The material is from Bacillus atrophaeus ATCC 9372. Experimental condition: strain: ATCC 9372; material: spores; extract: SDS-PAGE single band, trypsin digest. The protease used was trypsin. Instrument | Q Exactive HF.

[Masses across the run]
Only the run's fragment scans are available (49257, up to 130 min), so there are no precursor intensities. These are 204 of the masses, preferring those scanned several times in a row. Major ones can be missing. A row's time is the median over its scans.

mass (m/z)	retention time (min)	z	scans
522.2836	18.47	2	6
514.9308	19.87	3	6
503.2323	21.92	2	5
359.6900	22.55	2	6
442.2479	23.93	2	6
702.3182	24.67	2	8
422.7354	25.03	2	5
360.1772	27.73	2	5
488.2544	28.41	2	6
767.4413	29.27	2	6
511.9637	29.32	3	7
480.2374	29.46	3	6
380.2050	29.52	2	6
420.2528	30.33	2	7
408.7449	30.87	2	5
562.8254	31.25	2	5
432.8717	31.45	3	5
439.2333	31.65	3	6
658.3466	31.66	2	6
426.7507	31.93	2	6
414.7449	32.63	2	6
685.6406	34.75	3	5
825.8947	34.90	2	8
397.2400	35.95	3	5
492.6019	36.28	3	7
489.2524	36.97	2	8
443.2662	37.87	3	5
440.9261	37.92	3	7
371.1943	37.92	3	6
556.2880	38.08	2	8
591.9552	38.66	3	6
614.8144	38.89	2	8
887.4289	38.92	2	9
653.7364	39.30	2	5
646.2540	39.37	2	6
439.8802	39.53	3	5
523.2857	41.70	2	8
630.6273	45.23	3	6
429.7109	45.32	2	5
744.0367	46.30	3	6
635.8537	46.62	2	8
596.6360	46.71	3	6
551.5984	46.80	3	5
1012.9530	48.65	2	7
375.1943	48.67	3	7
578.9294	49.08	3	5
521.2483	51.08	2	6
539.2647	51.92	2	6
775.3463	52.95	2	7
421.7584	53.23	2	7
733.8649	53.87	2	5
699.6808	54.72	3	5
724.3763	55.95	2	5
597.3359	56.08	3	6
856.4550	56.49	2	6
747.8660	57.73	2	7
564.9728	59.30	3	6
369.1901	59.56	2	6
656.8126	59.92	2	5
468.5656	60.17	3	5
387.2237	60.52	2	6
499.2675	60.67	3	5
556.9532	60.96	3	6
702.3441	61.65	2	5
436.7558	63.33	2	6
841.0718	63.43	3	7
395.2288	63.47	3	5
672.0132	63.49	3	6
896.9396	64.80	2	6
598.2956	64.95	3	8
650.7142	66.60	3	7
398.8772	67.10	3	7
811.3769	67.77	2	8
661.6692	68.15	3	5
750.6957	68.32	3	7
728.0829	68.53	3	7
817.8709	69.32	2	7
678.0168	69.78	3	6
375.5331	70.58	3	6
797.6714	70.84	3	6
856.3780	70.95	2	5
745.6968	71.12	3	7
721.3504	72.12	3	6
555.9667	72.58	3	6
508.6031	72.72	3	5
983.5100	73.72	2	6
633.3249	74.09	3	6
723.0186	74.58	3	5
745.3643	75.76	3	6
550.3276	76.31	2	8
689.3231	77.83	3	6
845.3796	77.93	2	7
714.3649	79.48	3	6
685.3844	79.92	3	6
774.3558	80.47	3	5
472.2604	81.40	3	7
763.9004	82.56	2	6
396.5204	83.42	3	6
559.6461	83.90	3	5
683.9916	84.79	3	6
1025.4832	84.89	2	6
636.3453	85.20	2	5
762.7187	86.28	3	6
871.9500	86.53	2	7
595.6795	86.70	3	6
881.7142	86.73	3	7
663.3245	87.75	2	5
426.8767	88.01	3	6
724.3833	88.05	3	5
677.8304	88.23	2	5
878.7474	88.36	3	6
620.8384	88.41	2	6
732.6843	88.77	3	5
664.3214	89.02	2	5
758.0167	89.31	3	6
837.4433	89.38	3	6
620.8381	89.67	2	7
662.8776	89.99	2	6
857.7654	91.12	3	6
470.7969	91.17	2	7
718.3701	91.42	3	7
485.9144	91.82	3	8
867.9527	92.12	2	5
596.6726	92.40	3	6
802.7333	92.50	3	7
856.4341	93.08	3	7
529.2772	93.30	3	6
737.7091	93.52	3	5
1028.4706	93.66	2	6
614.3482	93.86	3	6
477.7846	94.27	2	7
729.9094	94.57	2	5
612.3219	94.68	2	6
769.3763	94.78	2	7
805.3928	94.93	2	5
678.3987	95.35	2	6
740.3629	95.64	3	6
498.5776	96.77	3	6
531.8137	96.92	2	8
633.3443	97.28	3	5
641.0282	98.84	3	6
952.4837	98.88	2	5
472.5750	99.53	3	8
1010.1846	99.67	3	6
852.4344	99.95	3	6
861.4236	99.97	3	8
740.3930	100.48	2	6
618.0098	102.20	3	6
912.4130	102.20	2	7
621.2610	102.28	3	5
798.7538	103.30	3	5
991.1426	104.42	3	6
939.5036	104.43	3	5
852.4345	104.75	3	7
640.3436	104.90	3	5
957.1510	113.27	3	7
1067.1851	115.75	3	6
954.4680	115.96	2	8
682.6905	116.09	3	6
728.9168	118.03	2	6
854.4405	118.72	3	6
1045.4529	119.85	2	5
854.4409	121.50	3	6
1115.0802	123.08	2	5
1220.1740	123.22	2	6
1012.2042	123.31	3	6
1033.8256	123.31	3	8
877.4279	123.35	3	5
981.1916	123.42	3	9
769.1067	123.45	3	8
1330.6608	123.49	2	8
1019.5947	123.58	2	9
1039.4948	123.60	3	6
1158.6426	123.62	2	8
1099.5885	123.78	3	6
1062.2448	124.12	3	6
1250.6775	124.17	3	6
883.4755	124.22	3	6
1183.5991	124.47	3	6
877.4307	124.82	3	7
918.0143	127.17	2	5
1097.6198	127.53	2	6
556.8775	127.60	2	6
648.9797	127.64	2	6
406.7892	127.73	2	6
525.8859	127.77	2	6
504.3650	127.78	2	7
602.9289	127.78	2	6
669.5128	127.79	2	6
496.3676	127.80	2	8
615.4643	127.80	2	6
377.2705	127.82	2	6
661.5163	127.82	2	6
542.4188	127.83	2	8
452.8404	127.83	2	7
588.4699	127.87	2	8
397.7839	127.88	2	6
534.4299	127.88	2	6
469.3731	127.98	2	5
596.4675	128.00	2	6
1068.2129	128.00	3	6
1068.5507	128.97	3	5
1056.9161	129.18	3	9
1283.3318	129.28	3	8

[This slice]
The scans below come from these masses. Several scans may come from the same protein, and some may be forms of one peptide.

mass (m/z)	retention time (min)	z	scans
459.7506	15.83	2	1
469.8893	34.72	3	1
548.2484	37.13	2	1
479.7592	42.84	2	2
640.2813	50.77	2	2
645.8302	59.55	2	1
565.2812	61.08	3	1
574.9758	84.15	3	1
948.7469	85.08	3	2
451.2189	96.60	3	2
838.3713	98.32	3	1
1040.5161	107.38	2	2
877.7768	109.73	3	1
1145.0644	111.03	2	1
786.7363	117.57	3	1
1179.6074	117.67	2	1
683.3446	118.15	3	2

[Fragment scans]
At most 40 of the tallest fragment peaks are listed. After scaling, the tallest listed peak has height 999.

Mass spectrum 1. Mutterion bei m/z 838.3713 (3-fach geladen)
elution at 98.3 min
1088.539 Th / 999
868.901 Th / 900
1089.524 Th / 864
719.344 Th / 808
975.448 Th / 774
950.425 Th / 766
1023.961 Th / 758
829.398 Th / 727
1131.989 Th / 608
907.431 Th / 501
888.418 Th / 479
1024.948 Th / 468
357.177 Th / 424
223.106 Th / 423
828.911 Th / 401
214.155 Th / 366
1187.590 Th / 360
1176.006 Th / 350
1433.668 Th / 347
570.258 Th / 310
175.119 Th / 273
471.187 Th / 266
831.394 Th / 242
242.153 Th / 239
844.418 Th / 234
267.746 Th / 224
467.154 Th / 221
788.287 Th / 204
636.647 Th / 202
Possible identities:
1. YSSEFYGPFRDAADSTPQFGDR, probability 90%
From: Delta-aminolevulinic acid dehydratase (BATR1942_11835, A0ABN3ZBG2)
Peak annotations:
1088.539 Th / 999 n/a
868.901 Th / 900 y(16)^2
1089.524 Th / 864 n/a
719.344 Th / 808 y(6)
975.448 Th / 774 n/a
950.425 Th / 766 y(17)^2
1023.961 Th / 758 y(18)^2
829.398 Th / 727 n/a
1131.989 Th / 608 y(20)^2
907.431 Th / 501 y(8)
888.418 Th / 479 n/a
1024.948 Th / 468 n/a
357.177 Th / 424 n/a
223.106 Th / 423 a(2)
828.911 Th / 401 n/a
214.155 Th / 366 n/a
1187.590 Th / 360 n/a
1176.006 Th / 350 n/a
1433.668 Th / 347 n/a
570.258 Th / 310 n/a
175.119 Th / 273 y(1)
471.187 Th / 266 n/a
831.394 Th / 242 y(15)-H2O^2
242.153 Th / 239 n/a
844.418 Th / 234 n/a
267.746 Th / 224 n/a
467.154 Th / 221 n/a
788.287 Th / 204 n/a
636.647 Th / 202 n/a
Another precursor seems to contribute: QIDMVLSGMTPTPER, charge 2, m/z 837.91; its peaks: 357.177 b(3), 844.418 b(8), 888.418 y(8), 975.448 y(9), 1088.539 y(10), 1433.668 y(13)

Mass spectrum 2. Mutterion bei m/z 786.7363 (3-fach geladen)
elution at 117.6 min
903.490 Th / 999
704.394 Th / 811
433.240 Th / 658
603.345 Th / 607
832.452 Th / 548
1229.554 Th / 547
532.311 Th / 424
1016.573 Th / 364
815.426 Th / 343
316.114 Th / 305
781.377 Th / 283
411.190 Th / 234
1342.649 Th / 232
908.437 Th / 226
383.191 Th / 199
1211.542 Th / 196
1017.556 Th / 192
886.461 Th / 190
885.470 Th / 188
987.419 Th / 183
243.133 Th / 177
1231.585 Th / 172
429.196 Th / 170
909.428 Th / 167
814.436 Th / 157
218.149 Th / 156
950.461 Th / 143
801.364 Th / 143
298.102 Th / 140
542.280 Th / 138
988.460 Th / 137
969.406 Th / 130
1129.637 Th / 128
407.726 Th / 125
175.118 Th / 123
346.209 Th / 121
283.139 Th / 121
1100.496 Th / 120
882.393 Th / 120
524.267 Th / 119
Possible identities:
1. EGEILNDESLELLAQTAVSQAK, probability 99%
From: Delta-aminolevulinic acid dehydratase (BATR1942_11835, A0ABN3ZBG2)
Peak annotations:
903.490 Th / 999 y(9)
704.394 Th / 811 y(7)
433.240 Th / 658 y(4)
603.345 Th / 607 y(6)
832.452 Th / 548 y(8)
1229.554 Th / 547 b(11)
532.311 Th / 424 y(5)
1016.573 Th / 364 y(10)
815.426 Th / 343 y(8)-NH3
316.114 Th / 305 b(3)
781.377 Th / 283 n/a
411.190 Th / 234 b(4)-H2O
1342.649 Th / 232 b(12)
908.437 Th / 226 n/a
383.191 Th / 199 n/a
1211.542 Th / 196 b(11)-H2O
1017.556 Th / 192 n/a
886.461 Th / 190 y(9)-NH3
885.470 Th / 188 y(9)-H2O
987.419 Th / 183 b(9)
243.133 Th / 177 int. EI
1231.585 Th / 172 n/a
429.196 Th / 170 b(4)
909.428 Th / 167 n/a
814.436 Th / 157 y(8)-H2O
218.149 Th / 156 y(2)
950.461 Th / 143 n/a
801.364 Th / 143 n/a
298.102 Th / 140 b(3)-H2O
542.280 Th / 138 b(5)
988.460 Th / 137 n/a
969.406 Th / 130 b(9)-H2O
1129.637 Th / 128 n/a
407.726 Th / 125 y(8)-H2O^2
175.118 Th / 123 n/a
346.209 Th / 121 y(3)
283.139 Th / 121 n/a
1100.496 Th / 120 n/a
882.393 Th / 120 b(8)-H2O
524.267 Th / 119 b(5)-H2O

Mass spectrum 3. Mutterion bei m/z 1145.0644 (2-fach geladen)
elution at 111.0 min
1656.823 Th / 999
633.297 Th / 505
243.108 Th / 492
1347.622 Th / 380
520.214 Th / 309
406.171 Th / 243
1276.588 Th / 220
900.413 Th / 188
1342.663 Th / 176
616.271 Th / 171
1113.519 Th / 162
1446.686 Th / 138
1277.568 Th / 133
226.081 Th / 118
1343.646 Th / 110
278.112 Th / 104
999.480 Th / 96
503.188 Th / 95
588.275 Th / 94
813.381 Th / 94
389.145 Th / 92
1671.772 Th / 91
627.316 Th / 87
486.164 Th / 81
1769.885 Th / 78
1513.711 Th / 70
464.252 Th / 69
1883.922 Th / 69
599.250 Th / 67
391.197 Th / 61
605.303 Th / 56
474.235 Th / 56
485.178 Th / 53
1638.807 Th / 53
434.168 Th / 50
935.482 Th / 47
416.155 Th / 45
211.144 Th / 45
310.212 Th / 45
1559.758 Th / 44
Possible identities:
1. NQYNLPLVAYNVSGEYSMVK, probability 99%
From: Delta-aminolevulinic acid dehydratase (BATR1942_11835, A0ABN3ZBG2)
Peak annotations:
1656.823 Th / 999 y(15)
633.297 Th / 505 b(5)
243.108 Th / 492 b(2)
1347.622 Th / 380 y(12)
520.214 Th / 309 b(4)
406.171 Th / 243 b(3)
1276.588 Th / 220 y(11)
900.413 Th / 188 y(8)
1342.663 Th / 176 n/a
616.271 Th / 171 b(5)-NH3
1113.519 Th / 162 y(10)
1446.686 Th / 138 y(13)
1277.568 Th / 133 n/a
226.081 Th / 118 b(2)-NH3
1343.646 Th / 110 n/a
278.112 Th / 104 int. YN
999.480 Th / 96 y(9)
503.188 Th / 95 b(4)-NH3
588.275 Th / 94 n/a
813.381 Th / 94 y(7)
389.145 Th / 92 b(3)-NH3
1671.772 Th / 91 n/a
627.316 Th / 87 y(5)
486.164 Th / 81 n/a
1769.885 Th / 78 n/a
1513.711 Th / 70 n/a
464.252 Th / 69 y(4)
1883.922 Th / 69 n/a
599.250 Th / 67 n/a
391.197 Th / 61 int. YNL
605.303 Th / 56 a(5)
474.235 Th / 56 n/a
485.178 Th / 53 n/a
1638.807 Th / 53 y(15)-H2O
434.168 Th / 50 n/a
935.482 Th / 47 n/a
416.155 Th / 45 n/a
211.144 Th / 45 int. LP
310.212 Th / 45 int. PLV
1559.758 Th / 44 y(14)

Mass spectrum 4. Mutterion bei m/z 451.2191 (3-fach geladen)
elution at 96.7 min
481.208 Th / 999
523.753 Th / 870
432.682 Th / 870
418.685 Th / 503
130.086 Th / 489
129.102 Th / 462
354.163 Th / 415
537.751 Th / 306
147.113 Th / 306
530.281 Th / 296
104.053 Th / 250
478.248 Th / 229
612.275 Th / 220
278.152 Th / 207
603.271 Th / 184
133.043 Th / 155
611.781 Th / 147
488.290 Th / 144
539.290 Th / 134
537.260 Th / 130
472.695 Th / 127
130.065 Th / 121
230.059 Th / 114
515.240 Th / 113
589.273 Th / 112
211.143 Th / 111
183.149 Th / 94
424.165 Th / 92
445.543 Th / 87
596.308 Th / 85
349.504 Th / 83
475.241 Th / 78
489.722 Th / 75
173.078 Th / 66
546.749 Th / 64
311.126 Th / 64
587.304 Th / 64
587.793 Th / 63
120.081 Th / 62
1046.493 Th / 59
Possible identities: unknown

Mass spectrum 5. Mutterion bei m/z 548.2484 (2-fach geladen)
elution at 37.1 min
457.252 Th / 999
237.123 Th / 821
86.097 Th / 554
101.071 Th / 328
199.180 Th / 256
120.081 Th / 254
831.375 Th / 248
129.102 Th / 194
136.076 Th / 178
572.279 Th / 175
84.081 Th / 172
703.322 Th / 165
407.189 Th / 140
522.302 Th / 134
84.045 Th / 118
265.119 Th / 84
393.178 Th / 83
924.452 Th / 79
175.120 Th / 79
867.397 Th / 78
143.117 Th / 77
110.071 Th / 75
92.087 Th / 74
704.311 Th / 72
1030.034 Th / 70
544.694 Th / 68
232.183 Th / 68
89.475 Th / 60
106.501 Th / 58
Possible identities:
1. TYQMDPANR, probability 99%
From: Delta-aminolevulinic acid dehydratase (BATR1942_11835, A0ABN3ZBG2)
Peak annotations:
457.252 Th / 999 y(4)
237.123 Th / 821 a(2)
86.097 Th / 554 n/a
101.071 Th / 328 immonium Q
199.180 Th / 256 n/a
120.081 Th / 254 n/a
831.375 Th / 248 y(7)
129.102 Th / 194 n/a
136.076 Th / 178 immonium Y
572.279 Th / 175 y(5)
84.081 Th / 172 n/a
703.322 Th / 165 y(6)
407.189 Th / 140 y(7)-H2O^2
522.302 Th / 134 n/a
84.045 Th / 118 immonium Q-NH3
265.119 Th / 84 b(2)
393.178 Th / 83 b(3)
924.452 Th / 79 n/a
175.120 Th / 79 y(1)
867.397 Th / 78 n/a
143.117 Th / 77 n/a
110.071 Th / 75 n/a
92.087 Th / 74 n/a
704.311 Th / 72 n/a
1030.034 Th / 70 n/a
544.694 Th / 68 n/a
232.183 Th / 68 n/a
89.475 Th / 60 n/a
106.501 Th / 58 n/a

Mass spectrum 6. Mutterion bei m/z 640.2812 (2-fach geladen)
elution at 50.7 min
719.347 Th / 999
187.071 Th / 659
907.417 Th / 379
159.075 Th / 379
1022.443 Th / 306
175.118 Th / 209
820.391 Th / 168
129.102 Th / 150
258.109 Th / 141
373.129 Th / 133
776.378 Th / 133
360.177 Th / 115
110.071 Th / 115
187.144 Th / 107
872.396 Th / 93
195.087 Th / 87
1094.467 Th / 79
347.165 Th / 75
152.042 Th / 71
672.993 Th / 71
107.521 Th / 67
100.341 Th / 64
Against scan 1, the neutral mass is about 1233.54 Da lighter. The peaks in common include that scan's y(1), y(6) and y(8).
Possible identities:
1. DAADSTPQFGDR, probability 99%
From: Delta-aminolevulinic acid dehydratase (BATR1942_11835, A0ABN3ZBG2)
Peak annotations:
719.347 Th / 999 y(6)
187.071 Th / 659 b(2)
907.417 Th / 379 y(8)
159.075 Th / 379 a(2)
1022.443 Th / 306 y(9)
175.118 Th / 209 y(1)
820.391 Th / 168 y(7)
129.102 Th / 150 n/a
258.109 Th / 141 b(3)
373.129 Th / 133 b(4)
776.378 Th / 133 n/a
360.177 Th / 115 y(6)^2
110.071 Th / 115 n/a
187.144 Th / 107 n/a
872.396 Th / 93 n/a
195.087 Th / 87 n/a
1094.467 Th / 79 n/a
347.165 Th / 75 y(3)
152.042 Th / 71 n/a
672.993 Th / 71 n/a
107.521 Th / 67 n/a
100.341 Th / 64 n/a

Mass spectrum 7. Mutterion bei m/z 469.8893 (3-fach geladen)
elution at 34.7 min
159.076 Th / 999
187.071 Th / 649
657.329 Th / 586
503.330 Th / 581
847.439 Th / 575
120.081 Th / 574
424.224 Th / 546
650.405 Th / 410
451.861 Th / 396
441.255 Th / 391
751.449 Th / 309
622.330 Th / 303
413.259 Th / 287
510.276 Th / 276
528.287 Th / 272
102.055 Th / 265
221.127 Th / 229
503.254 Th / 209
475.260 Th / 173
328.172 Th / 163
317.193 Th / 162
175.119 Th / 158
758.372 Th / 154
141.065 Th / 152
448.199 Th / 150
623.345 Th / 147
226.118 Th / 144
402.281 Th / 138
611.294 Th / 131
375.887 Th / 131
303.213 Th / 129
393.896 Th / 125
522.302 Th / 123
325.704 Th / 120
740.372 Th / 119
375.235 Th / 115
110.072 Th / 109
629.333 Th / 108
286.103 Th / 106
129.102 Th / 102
Compared with scan 6, this peptide measures about 128.10 Da heavier. The peaks in common include scan 6's b(2). Shifted by that mass, divided by the ion's charge: scan 6's y(1) to 303.213 (y(2) here), y(3) to 475.260 (y(4) here), y(6) to 847.439 (y(7) here), y(6)^2 to 424.224 (y(7)^2 here).
Possible identities:
1. DAADSTPQFGDRK, probability 90%
From: Delta-aminolevulinic acid dehydratase (BATR1942_11835, A0ABN3ZBG2)
Peak annotations:
159.076 Th / 999 a(2)
187.071 Th / 649 b(2)
657.329 Th / 586 n/a
503.330 Th / 581 n/a
847.439 Th / 575 y(7)
120.081 Th / 574 immonium F
424.224 Th / 546 y(7)^2
650.405 Th / 410 n/a
451.861 Th / 396 n/a
441.255 Th / 391 n/a
751.449 Th / 309 n/a
622.330 Th / 303 y(5)
413.259 Th / 287 n/a
510.276 Th / 276 n/a
528.287 Th / 272 n/a
102.055 Th / 265 n/a
221.127 Th / 229 n/a
503.254 Th / 209 n/a
475.260 Th / 173 y(4)
328.172 Th / 163 n/a
317.193 Th / 162 n/a
175.119 Th / 158 n/a
758.372 Th / 154 n/a
141.065 Th / 152 n/a
448.199 Th / 150 n/a
623.345 Th / 147 n/a
226.118 Th / 144 n/a
402.281 Th / 138 n/a
611.294 Th / 131 y(11)^2
375.887 Th / 131 n/a
303.213 Th / 129 y(2)
393.896 Th / 125 n/a
522.302 Th / 123 n/a
325.704 Th / 120 n/a
740.372 Th / 119 n/a
375.235 Th / 115 n/a
110.072 Th / 109 n/a
629.333 Th / 108 n/a
286.103 Th / 106 n/a
129.102 Th / 102 y(1)-H2O
Another precursor seems to contribute: RGGGISETFTVRK, charge 3, m/z 469.93; its peaks: 328.172 b(4), 402.281 y(3), 441.255 b(5), 503.330 y(4), 528.287 b(6), 657.329 b(7), 751.449 y(6), 758.372 b(8)

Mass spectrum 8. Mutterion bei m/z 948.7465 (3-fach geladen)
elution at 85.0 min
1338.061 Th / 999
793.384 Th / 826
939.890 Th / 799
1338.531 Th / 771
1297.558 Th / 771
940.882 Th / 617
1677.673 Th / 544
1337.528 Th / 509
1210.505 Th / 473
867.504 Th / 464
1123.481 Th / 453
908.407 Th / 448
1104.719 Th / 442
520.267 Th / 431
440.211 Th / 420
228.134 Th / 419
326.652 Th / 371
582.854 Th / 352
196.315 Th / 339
Possible identities:
1. AVGTEQSGEHTATYDSSSQDWSEMLK, probability 60%
From: DUF1510 domain-containing protein (BATR1942_11365, A0ABM5LZ83), if the peptide is right
Peak annotations:
1338.061 Th / 999 n/a
793.384 Th / 826 y(6)
939.890 Th / 799 n/a
1338.531 Th / 771 n/a
1297.558 Th / 771 y(11)
940.882 Th / 617 n/a
1677.673 Th / 544 n/a
1337.528 Th / 509 n/a
1210.505 Th / 473 n/a
867.504 Th / 464 n/a
1123.481 Th / 453 n/a
908.407 Th / 448 y(7)
1104.719 Th / 442 n/a
520.267 Th / 431 n/a
440.211 Th / 420 b(5)-H2O
228.134 Th / 419 b(3)
326.652 Th / 371 n/a
582.854 Th / 352 n/a
196.315 Th / 339 n/a

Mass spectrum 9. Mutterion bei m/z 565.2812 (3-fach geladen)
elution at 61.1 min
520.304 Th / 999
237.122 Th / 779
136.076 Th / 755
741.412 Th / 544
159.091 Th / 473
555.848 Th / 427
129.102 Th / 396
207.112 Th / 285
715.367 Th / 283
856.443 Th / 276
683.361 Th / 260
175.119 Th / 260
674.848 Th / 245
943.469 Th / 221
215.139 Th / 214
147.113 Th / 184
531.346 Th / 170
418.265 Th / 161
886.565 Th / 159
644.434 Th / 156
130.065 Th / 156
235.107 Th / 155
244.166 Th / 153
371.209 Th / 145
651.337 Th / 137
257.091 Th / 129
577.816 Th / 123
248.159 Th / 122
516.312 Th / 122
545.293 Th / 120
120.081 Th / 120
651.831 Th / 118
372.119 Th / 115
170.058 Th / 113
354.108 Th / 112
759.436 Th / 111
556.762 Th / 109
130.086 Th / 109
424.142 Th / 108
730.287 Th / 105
Possible identities:
1. TYQM[+15.9949]DPANRLEALR, probability 90%
From: Delta-aminolevulinic acid dehydratase (BATR1942_11835, A0ABN3ZBG2)
Peak annotations:
520.304 Th / 999 y(9)^2
237.122 Th / 779 a(2)
136.076 Th / 755 immonium Y
741.412 Th / 544 n/a
159.091 Th / 473 n/a
555.848 Th / 427 n/a
129.102 Th / 396 n/a
207.112 Th / 285 n/a
715.367 Th / 283 y(12)^2
856.443 Th / 276 n/a
683.361 Th / 260 y(12)-CH4SO^2
175.119 Th / 260 y(1)
674.848 Th / 245 n/a
943.469 Th / 221 n/a
215.139 Th / 214 n/a
147.113 Th / 184 n/a
531.346 Th / 170 n/a
418.265 Th / 161 n/a
886.565 Th / 159 n/a
644.434 Th / 156 n/a
130.065 Th / 156 n/a
235.107 Th / 155 n/a
244.166 Th / 153 n/a
371.209 Th / 145 n/a
651.337 Th / 137 y(11)^2
257.091 Th / 129 n/a
577.816 Th / 123 y(10)^2
248.159 Th / 122 n/a
516.312 Th / 122 n/a
545.293 Th / 120 n/a
120.081 Th / 120 n/a
651.831 Th / 118 n/a
372.119 Th / 115 n/a
170.058 Th / 113 n/a
354.108 Th / 112 n/a
759.436 Th / 111 n/a
556.762 Th / 109 n/a
130.086 Th / 109 n/a
424.142 Th / 108 n/a
730.287 Th / 105 n/a
Another precursor seems to contribute: WSDPVTEAPK, charge 2, m/z 565.28; its peaks: 147.113 y(1), 244.166 y(2), 545.293 y(5), 741.412 y(7), 856.443 y(8), 943.469 y(9)

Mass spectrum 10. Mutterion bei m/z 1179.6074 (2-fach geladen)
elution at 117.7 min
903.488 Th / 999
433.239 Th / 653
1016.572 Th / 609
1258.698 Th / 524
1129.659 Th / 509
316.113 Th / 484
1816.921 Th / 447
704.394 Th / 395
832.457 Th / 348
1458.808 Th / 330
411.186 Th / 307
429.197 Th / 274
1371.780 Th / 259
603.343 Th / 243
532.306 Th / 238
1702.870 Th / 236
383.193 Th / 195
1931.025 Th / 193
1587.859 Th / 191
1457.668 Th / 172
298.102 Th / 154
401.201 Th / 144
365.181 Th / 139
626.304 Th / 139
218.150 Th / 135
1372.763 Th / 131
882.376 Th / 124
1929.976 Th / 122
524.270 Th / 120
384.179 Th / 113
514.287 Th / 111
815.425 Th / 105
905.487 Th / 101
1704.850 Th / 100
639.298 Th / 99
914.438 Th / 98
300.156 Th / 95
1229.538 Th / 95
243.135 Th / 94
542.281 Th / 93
Same neutral mass as scan 2, in a different charge state and at about the same time. Shared peaks include that scan's y(2), y(4), y(5), y(6), y(7), y(8), y(9) and y(10).
Possible identities:
1. EGEILNDESLELLAQTAVSQAK, probability 99%
From: Delta-aminolevulinic acid dehydratase (BATR1942_11835, A0ABN3ZBG2)
Peak annotations:
903.488 Th / 999 y(9)
433.239 Th / 653 y(4)
1016.572 Th / 609 y(10)
1258.698 Th / 524 y(12)
1129.659 Th / 509 y(11)
316.113 Th / 484 b(3)
1816.921 Th / 447 y(17)
704.394 Th / 395 y(7)
832.457 Th / 348 y(8)
1458.808 Th / 330 y(14)
411.186 Th / 307 b(4)-H2O
429.197 Th / 274 b(4)
1371.780 Th / 259 y(13)
603.343 Th / 243 y(6)
532.306 Th / 238 y(5)
1702.870 Th / 236 y(16)
383.193 Th / 195 n/a
1931.025 Th / 193 n/a
1587.859 Th / 191 y(15)
1457.668 Th / 172 n/a
298.102 Th / 154 b(3)-H2O
401.201 Th / 144 a(4)
365.181 Th / 139 n/a
626.304 Th / 139 n/a
218.150 Th / 135 y(2)
1372.763 Th / 131 n/a
882.376 Th / 124 b(8)-H2O
1929.976 Th / 122 n/a
524.270 Th / 120 b(5)-H2O
384.179 Th / 113 n/a
514.287 Th / 111 a(5)
815.425 Th / 105 y(8)-NH3
905.487 Th / 101 n/a
1704.850 Th / 100 n/a
639.298 Th / 99 b(6)-NH3
914.438 Th / 98 n/a
300.156 Th / 95 int. GEI
1229.538 Th / 95 b(11)
243.135 Th / 94 int. EI
542.281 Th / 93 b(5)

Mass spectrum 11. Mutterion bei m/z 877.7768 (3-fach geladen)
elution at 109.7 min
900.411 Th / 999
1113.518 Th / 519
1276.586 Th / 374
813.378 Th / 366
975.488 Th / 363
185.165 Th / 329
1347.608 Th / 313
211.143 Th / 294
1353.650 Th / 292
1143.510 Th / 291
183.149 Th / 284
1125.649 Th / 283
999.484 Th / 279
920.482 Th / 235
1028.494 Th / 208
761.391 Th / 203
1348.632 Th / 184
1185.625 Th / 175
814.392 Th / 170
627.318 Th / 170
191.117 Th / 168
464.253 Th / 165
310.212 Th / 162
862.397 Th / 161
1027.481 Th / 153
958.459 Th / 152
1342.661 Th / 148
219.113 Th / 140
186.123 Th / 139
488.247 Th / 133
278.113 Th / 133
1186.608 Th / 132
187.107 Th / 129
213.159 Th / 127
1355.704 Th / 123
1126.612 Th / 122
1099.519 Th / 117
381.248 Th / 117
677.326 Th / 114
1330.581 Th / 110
Relative to scan 3, the neutral mass is about 342.19 Da heavier. The peaks in common include that scan's y(4), y(5), y(7), y(8), y(9), y(10) and y(11). Moved by the same mass: scan 3's b(4) to 862.397 (b(7) here), b(5) to 975.488 (b(8) here).
Possible identities:
1. DVKNQYNLPLVAYNVSGEYSMVK, probability 99%
From: Delta-aminolevulinic acid dehydratase (BATR1942_11835, A0ABN3ZBG2)
Peak annotations:
900.411 Th / 999 y(8)
1113.518 Th / 519 y(10)
1276.586 Th / 374 y(11)
813.378 Th / 366 y(7)
975.488 Th / 363 b(8)
185.165 Th / 329 int. LV-CO
1347.608 Th / 313 n/a
211.143 Th / 294 int. LP
1353.650 Th / 292 n/a
1143.510 Th / 291 n/a
183.149 Th / 284 int. LP-CO
1125.649 Th / 283 n/a
999.484 Th / 279 y(9)
920.482 Th / 235 n/a
1028.494 Th / 208 n/a
761.391 Th / 203 n/a
1348.632 Th / 184 n/a
1185.625 Th / 175 b(10)
814.392 Th / 170 n/a
627.318 Th / 170 y(5)
191.117 Th / 168 n/a
464.253 Th / 165 y(4)
310.212 Th / 162 int. PLV
862.397 Th / 161 b(7)
1027.481 Th / 153 n/a
958.459 Th / 152 b(8)-NH3
1342.661 Th / 148 n/a
219.113 Th / 140 n/a
186.123 Th / 139 n/a
488.247 Th / 133 b(8)^2
278.113 Th / 133 int. YN
1186.608 Th / 132 n/a
187.107 Th / 129 a(2)
213.159 Th / 127 int. LV
1355.704 Th / 123 n/a
1126.612 Th / 122 n/a
1099.519 Th / 117 n/a
381.248 Th / 117 int. PLVA
677.326 Th / 114 n/a
1330.581 Th / 110 n/a

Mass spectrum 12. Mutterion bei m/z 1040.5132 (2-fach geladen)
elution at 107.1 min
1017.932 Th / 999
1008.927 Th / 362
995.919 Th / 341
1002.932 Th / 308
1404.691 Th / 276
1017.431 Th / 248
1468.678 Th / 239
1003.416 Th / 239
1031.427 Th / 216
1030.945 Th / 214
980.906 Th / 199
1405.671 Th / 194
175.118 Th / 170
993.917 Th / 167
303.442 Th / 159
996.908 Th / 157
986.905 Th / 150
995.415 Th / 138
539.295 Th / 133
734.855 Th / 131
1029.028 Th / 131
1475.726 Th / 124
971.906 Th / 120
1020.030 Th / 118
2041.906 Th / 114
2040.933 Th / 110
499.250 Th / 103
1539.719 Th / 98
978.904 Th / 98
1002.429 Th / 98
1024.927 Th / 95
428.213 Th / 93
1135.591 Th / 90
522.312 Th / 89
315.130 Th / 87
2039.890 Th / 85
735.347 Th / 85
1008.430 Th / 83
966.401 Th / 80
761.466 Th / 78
Possible identities:
1. AGADIIAPSNM[+15.9949]M[+15.9949]DGFVAVIR, probability 90%
From: Delta-aminolevulinic acid dehydratase (BATR1942_11835, A0ABN3ZBG2)
Peak annotations:
1017.932 Th / 999 n/a
1008.927 Th / 362 n/a
995.919 Th / 341 n/a
1002.932 Th / 308 n/a
1404.691 Th / 276 y(13)-CH4SO
1017.431 Th / 248 n/a
1468.678 Th / 239 y(13)
1003.416 Th / 239 n/a
1031.427 Th / 216 n/a
1030.945 Th / 214 n/a
980.906 Th / 199 n/a
1405.671 Th / 194 n/a
175.118 Th / 170 y(1)
993.917 Th / 167 n/a
303.442 Th / 159 n/a
996.908 Th / 157 n/a
986.905 Th / 150 n/a
995.415 Th / 138 n/a
539.295 Th / 133 n/a
734.855 Th / 131 y(13)^2
1029.028 Th / 131 n/a
1475.726 Th / 124 y(14)-CH4SO
971.906 Th / 120 n/a
1020.030 Th / 118 n/a
2041.906 Th / 114 n/a
2040.933 Th / 110 n/a
499.250 Th / 103 n/a
1539.719 Th / 98 y(14)
978.904 Th / 98 n/a
1002.429 Th / 98 n/a
1024.927 Th / 95 n/a
428.213 Th / 93 b(5)
1135.591 Th / 90 n/a
522.312 Th / 89 n/a
315.130 Th / 87 b(4)
2039.890 Th / 85 n/a
735.347 Th / 85 n/a
1008.430 Th / 83 n/a
966.401 Th / 80 n/a
761.466 Th / 78 y(7)

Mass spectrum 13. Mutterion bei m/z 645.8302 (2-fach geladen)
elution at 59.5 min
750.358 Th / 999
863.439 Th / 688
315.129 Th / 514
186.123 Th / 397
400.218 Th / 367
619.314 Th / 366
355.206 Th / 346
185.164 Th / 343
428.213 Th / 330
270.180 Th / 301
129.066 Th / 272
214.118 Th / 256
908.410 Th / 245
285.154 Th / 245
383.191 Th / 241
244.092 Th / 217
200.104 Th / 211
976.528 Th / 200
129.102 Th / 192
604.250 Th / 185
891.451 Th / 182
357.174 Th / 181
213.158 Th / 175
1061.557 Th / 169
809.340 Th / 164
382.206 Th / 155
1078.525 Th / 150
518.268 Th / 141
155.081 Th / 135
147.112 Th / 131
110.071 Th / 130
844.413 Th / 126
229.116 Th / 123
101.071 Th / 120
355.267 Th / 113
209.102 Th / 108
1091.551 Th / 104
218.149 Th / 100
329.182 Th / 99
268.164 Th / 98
Possible identities:
1. AGADLIMTYHAK, probability 99%
From: Delta-aminolevulinic acid dehydratase (BATR1942_11835, A0ABN3ZBG2)
Peak annotations:
750.358 Th / 999 y(6)
863.439 Th / 688 y(7)
315.129 Th / 514 b(4)
186.123 Th / 397 n/a
400.218 Th / 367 a(5)
619.314 Th / 366 y(5)
355.206 Th / 346 y(3)
185.164 Th / 343 n/a
428.213 Th / 330 b(5)
270.180 Th / 301 n/a
129.066 Th / 272 b(2)
214.118 Th / 256 n/a
908.410 Th / 245 n/a
285.154 Th / 245 n/a
383.191 Th / 241 n/a
244.092 Th / 217 int. GAD
200.104 Th / 211 b(3)
976.528 Th / 200 y(8)
129.102 Th / 192 y(1)-H2O
604.250 Th / 185 n/a
891.451 Th / 182 n/a
357.174 Th / 181 int. GADL
213.158 Th / 175 n/a
1061.557 Th / 169 n/a
809.340 Th / 164 n/a
382.206 Th / 155 n/a
1078.525 Th / 150 n/a
518.268 Th / 141 y(4)
155.081 Th / 135 n/a
147.112 Th / 131 y(1)
110.071 Th / 130 immonium H
844.413 Th / 126 n/a
229.116 Th / 123 int. DL
101.071 Th / 120 a(2)
355.267 Th / 113 n/a
209.102 Th / 108 int. HA
1091.551 Th / 104 y(9)
218.149 Th / 100 y(2)
329.182 Th / 99 n/a
268.164 Th / 98 n/a

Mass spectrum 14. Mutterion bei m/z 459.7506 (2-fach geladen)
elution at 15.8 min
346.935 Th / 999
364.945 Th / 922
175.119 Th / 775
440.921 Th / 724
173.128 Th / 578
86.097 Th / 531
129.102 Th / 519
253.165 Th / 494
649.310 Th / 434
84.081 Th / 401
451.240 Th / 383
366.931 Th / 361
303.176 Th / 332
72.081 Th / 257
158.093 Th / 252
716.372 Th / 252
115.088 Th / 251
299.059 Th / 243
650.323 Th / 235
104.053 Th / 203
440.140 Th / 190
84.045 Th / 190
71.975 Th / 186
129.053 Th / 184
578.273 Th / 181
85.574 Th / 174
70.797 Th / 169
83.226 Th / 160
Possible identities:
1. LRANASMR, probability 90%
From: Delta-aminolevulinic acid dehydratase (BATR1942_11835, A0ABN3ZBG2)
Peak annotations:
346.935 Th / 999 n/a
364.945 Th / 922 n/a
175.119 Th / 775 y(1)
440.921 Th / 724 n/a
173.128 Th / 578 n/a
86.097 Th / 531 immonium L/I
129.102 Th / 519 n/a
253.165 Th / 494 b(2)-NH3
649.310 Th / 434 y(6)
84.081 Th / 401 n/a
451.240 Th / 383 precursor-NH3^2
366.931 Th / 361 n/a
303.176 Th / 332 n/a
72.081 Th / 257 n/a
158.093 Th / 252 y(1)-NH3
716.372 Th / 252 n/a
115.088 Th / 251 n/a
299.059 Th / 243 n/a
650.323 Th / 235 n/a
104.053 Th / 203 immonium M
440.140 Th / 190 n/a
84.045 Th / 190 n/a
71.975 Th / 186 n/a
129.053 Th / 184 n/a
578.273 Th / 181 y(5)
85.574 Th / 174 n/a
70.797 Th / 169 n/a
83.226 Th / 160 n/a

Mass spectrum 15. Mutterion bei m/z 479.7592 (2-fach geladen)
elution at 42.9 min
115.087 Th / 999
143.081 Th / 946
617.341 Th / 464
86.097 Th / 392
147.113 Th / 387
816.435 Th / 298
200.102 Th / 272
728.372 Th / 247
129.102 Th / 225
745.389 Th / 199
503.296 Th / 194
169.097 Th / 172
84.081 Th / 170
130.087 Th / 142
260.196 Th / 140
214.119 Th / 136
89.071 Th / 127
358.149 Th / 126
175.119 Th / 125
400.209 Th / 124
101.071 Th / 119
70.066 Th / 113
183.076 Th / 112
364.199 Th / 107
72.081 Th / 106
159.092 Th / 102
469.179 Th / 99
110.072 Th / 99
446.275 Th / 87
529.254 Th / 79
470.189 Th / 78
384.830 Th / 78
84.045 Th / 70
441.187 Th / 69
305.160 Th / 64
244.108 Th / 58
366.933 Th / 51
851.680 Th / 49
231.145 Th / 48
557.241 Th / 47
Possible identities:
1. AAAQNGWIK, probability 99%
From: Delta-aminolevulinic acid dehydratase (BATR1942_11835, A0ABN3ZBG2)
Peak annotations:
115.087 Th / 999 a(2)
143.081 Th / 946 b(2)
617.341 Th / 464 y(5)
86.097 Th / 392 immonium L/I
147.113 Th / 387 y(1)
816.435 Th / 298 y(7)
200.102 Th / 272 int. AQ
728.372 Th / 247 y(6)-NH3
129.102 Th / 225 y(1)-H2O
745.389 Th / 199 n/a
503.296 Th / 194 y(4)
169.097 Th / 172 n/a
84.081 Th / 170 immonium K-NH3
130.087 Th / 142 y(1)-NH3
260.196 Th / 140 y(2)
214.119 Th / 136 b(3)
89.071 Th / 127 n/a
358.149 Th / 126 int. NGW
175.119 Th / 125 n/a
400.209 Th / 124 y(7)-NH3^2
101.071 Th / 119 immonium Q
70.066 Th / 113 n/a
183.076 Th / 112 n/a
364.199 Th / 107 n/a
72.081 Th / 106 n/a
159.092 Th / 102 immonium W
469.179 Th / 99 n/a
110.072 Th / 99 n/a
446.275 Th / 87 y(3)
529.254 Th / 79 n/a
470.189 Th / 78 n/a
384.830 Th / 78 n/a
84.045 Th / 70 immonium Q-NH3
441.187 Th / 69 n/a
305.160 Th / 64 n/a
244.108 Th / 58 int. GW
366.933 Th / 51 n/a
851.680 Th / 49 n/a
231.145 Th / 48 n/a
557.241 Th / 47 n/a

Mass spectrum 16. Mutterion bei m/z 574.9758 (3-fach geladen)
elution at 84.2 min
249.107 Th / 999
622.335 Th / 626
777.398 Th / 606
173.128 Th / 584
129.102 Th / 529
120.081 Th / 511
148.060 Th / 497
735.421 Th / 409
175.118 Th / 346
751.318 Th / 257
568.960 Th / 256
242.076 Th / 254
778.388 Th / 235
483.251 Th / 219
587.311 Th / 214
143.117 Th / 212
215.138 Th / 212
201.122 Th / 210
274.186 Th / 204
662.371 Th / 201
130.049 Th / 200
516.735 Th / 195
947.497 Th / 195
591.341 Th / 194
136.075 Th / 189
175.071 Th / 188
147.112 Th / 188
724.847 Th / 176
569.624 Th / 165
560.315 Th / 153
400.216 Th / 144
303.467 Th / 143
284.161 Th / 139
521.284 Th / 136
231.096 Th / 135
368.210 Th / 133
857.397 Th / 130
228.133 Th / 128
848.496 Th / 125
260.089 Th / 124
Possible identities:
1. EKEM[+15.9949]VLEILTSMKR, probability 90%
From: Delta-aminolevulinic acid dehydratase (BATR1942_11835, A0ABN3ZBG2)
Peak annotations:
249.107 Th / 999 n/a
622.335 Th / 626 y(5)
777.398 Th / 606 n/a
173.128 Th / 584 n/a
129.102 Th / 529 n/a
120.081 Th / 511 n/a
148.060 Th / 497 n/a
735.421 Th / 409 y(6)
175.118 Th / 346 y(1)
751.318 Th / 257 n/a
568.960 Th / 256 n/a
242.076 Th / 254 n/a
778.388 Th / 235 n/a
483.251 Th / 219 n/a
587.311 Th / 214 n/a
143.117 Th / 212 n/a
215.138 Th / 212 n/a
201.122 Th / 210 n/a
274.186 Th / 204 n/a
662.371 Th / 201 n/a
130.049 Th / 200 n/a
516.735 Th / 195 n/a
947.497 Th / 195 n/a
591.341 Th / 194 n/a
136.075 Th / 189 n/a
175.071 Th / 188 n/a
147.112 Th / 188 n/a
724.847 Th / 176 n/a
569.624 Th / 165 n/a
560.315 Th / 153 n/a
400.216 Th / 144 n/a
303.467 Th / 143 n/a
284.161 Th / 139 n/a
521.284 Th / 136 y(4)
231.096 Th / 135 n/a
368.210 Th / 133 y(6)^2
857.397 Th / 130 b(7)-H2O
228.133 Th / 128 n/a
848.496 Th / 125 y(7)
260.089 Th / 124 n/a

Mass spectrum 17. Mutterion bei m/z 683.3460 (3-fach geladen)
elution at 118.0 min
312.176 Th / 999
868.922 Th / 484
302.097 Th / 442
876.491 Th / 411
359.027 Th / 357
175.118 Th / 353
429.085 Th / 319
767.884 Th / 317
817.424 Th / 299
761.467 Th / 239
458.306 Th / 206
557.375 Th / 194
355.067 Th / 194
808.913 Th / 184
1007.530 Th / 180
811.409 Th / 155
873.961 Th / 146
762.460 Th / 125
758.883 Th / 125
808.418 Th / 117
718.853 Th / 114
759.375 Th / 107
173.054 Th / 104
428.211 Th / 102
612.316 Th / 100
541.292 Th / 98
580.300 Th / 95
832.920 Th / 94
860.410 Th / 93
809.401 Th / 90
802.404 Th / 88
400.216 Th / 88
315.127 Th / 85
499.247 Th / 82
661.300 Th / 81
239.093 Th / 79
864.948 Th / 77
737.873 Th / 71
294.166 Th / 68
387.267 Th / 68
Against scan 12, this peptide measures about 32.00 Da lighter. The peaks in common include scan 12's b(4), b(5), y(1) and y(7). Moved by the same mass, divided by the ion's charge: that scan's y(13)^2 to 718.853.
Possible identities:
1. AGADIIAPSNMMDGFVAVIR, probability 99%
From: Delta-aminolevulinic acid dehydratase (BATR1942_11835, A0ABN3ZBG2)
Peak annotations:
312.176 Th / 999 n/a
868.922 Th / 484 n/a
302.097 Th / 442 n/a
876.491 Th / 411 y(8)
359.027 Th / 357 n/a
175.118 Th / 353 y(1)
429.085 Th / 319 n/a
767.884 Th / 317 n/a
817.424 Th / 299 n/a
761.467 Th / 239 y(7)
458.306 Th / 206 y(4)
557.375 Th / 194 y(5)
355.067 Th / 194 n/a
808.913 Th / 184 n/a
1007.530 Th / 180 y(9)
811.409 Th / 155 n/a
873.961 Th / 146 n/a
762.460 Th / 125 n/a
758.883 Th / 125 n/a
808.418 Th / 117 n/a
718.853 Th / 114 y(13)^2
759.375 Th / 107 n/a
173.054 Th / 104 n/a
428.211 Th / 102 b(5)
612.316 Th / 100 n/a
541.292 Th / 98 b(6)
580.300 Th / 95 n/a
832.920 Th / 94 n/a
860.410 Th / 93 n/a
809.401 Th / 90 n/a
802.404 Th / 88 y(15)-NH3^2
400.216 Th / 88 a(5)
315.127 Th / 85 b(4)
499.247 Th / 82 n/a
661.300 Th / 81 n/a
239.093 Th / 79 n/a
864.948 Th / 77 n/a
737.873 Th / 71 n/a
294.166 Th / 68 n/a
387.267 Th / 68 y(3)

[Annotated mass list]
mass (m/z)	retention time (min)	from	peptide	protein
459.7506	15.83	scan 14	LRANASMR	Delta-aminolevulinic acid dehydratase (A0ABN3ZBG2)
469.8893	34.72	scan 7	DAADSTPQFGDRK	Delta-aminolevulinic acid dehydratase (A0ABN3ZBG2)
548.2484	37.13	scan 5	TYQMDPANR	Delta-aminolevulinic acid dehydratase (A0ABN3ZBG2)
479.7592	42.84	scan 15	AAAQNGWIK	Delta-aminolevulinic acid dehydratase (A0ABN3ZBG2)
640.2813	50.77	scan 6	DAADSTPQFGDR	Delta-aminolevulinic acid dehydratase (A0ABN3ZBG2)
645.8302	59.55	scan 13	AGADLIMTYHAK	Delta-aminolevulinic acid dehydratase (A0ABN3ZBG2)
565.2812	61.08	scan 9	TYQM[+15.9949]DPANRLEALR	Delta-aminolevulinic acid dehydratase (A0ABN3ZBG2)
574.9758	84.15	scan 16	EKEM[+15.9949]VLEILTSMKR	Delta-aminolevulinic acid dehydratase (A0ABN3ZBG2)
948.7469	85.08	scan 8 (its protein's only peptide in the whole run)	AVGTEQSGEHTATYDSSSQDWSEMLK (uncertain)	DUF1510 domain-containing protein (A0ABM5LZ83), if the peptide is right (rests on one peptide)
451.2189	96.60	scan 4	unknown	-
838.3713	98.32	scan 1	YSSEFYGPFRDAADSTPQFGDR	Delta-aminolevulinic acid dehydratase (A0ABN3ZBG2)
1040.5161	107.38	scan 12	AGADIIAPSNM[+15.9949]M[+15.9949]DGFVAVIR	Delta-aminolevulinic acid dehydratase (A0ABN3ZBG2)
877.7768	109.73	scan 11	DVKNQYNLPLVAYNVSGEYSMVK	Delta-aminolevulinic acid dehydratase (A0ABN3ZBG2)
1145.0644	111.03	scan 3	NQYNLPLVAYNVSGEYSMVK	Delta-aminolevulinic acid dehydratase (A0ABN3ZBG2)
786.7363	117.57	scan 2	EGEILNDESLELLAQTAVSQAK	Delta-aminolevulinic acid dehydratase (A0ABN3ZBG2)
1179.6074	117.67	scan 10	EGEILNDESLELLAQTAVSQAK	Delta-aminolevulinic acid dehydratase (A0ABN3ZBG2)
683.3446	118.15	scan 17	AGADIIAPSNMMDGFVAVIR	Delta-aminolevulinic acid dehydratase (A0ABN3ZBG2)

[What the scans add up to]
- Scans 1, 2, 3, 5, 6, 7, 9, 10, 11, 12, 13, 14, 15, 16 and 17: 13 peptides of Delta-aminolevulinic acid dehydratase (BATR1942_11835, A0ABN3ZBG2). These scans cover residues 11-18, 135-176, 196-232 and 259-316 of its 324 residues.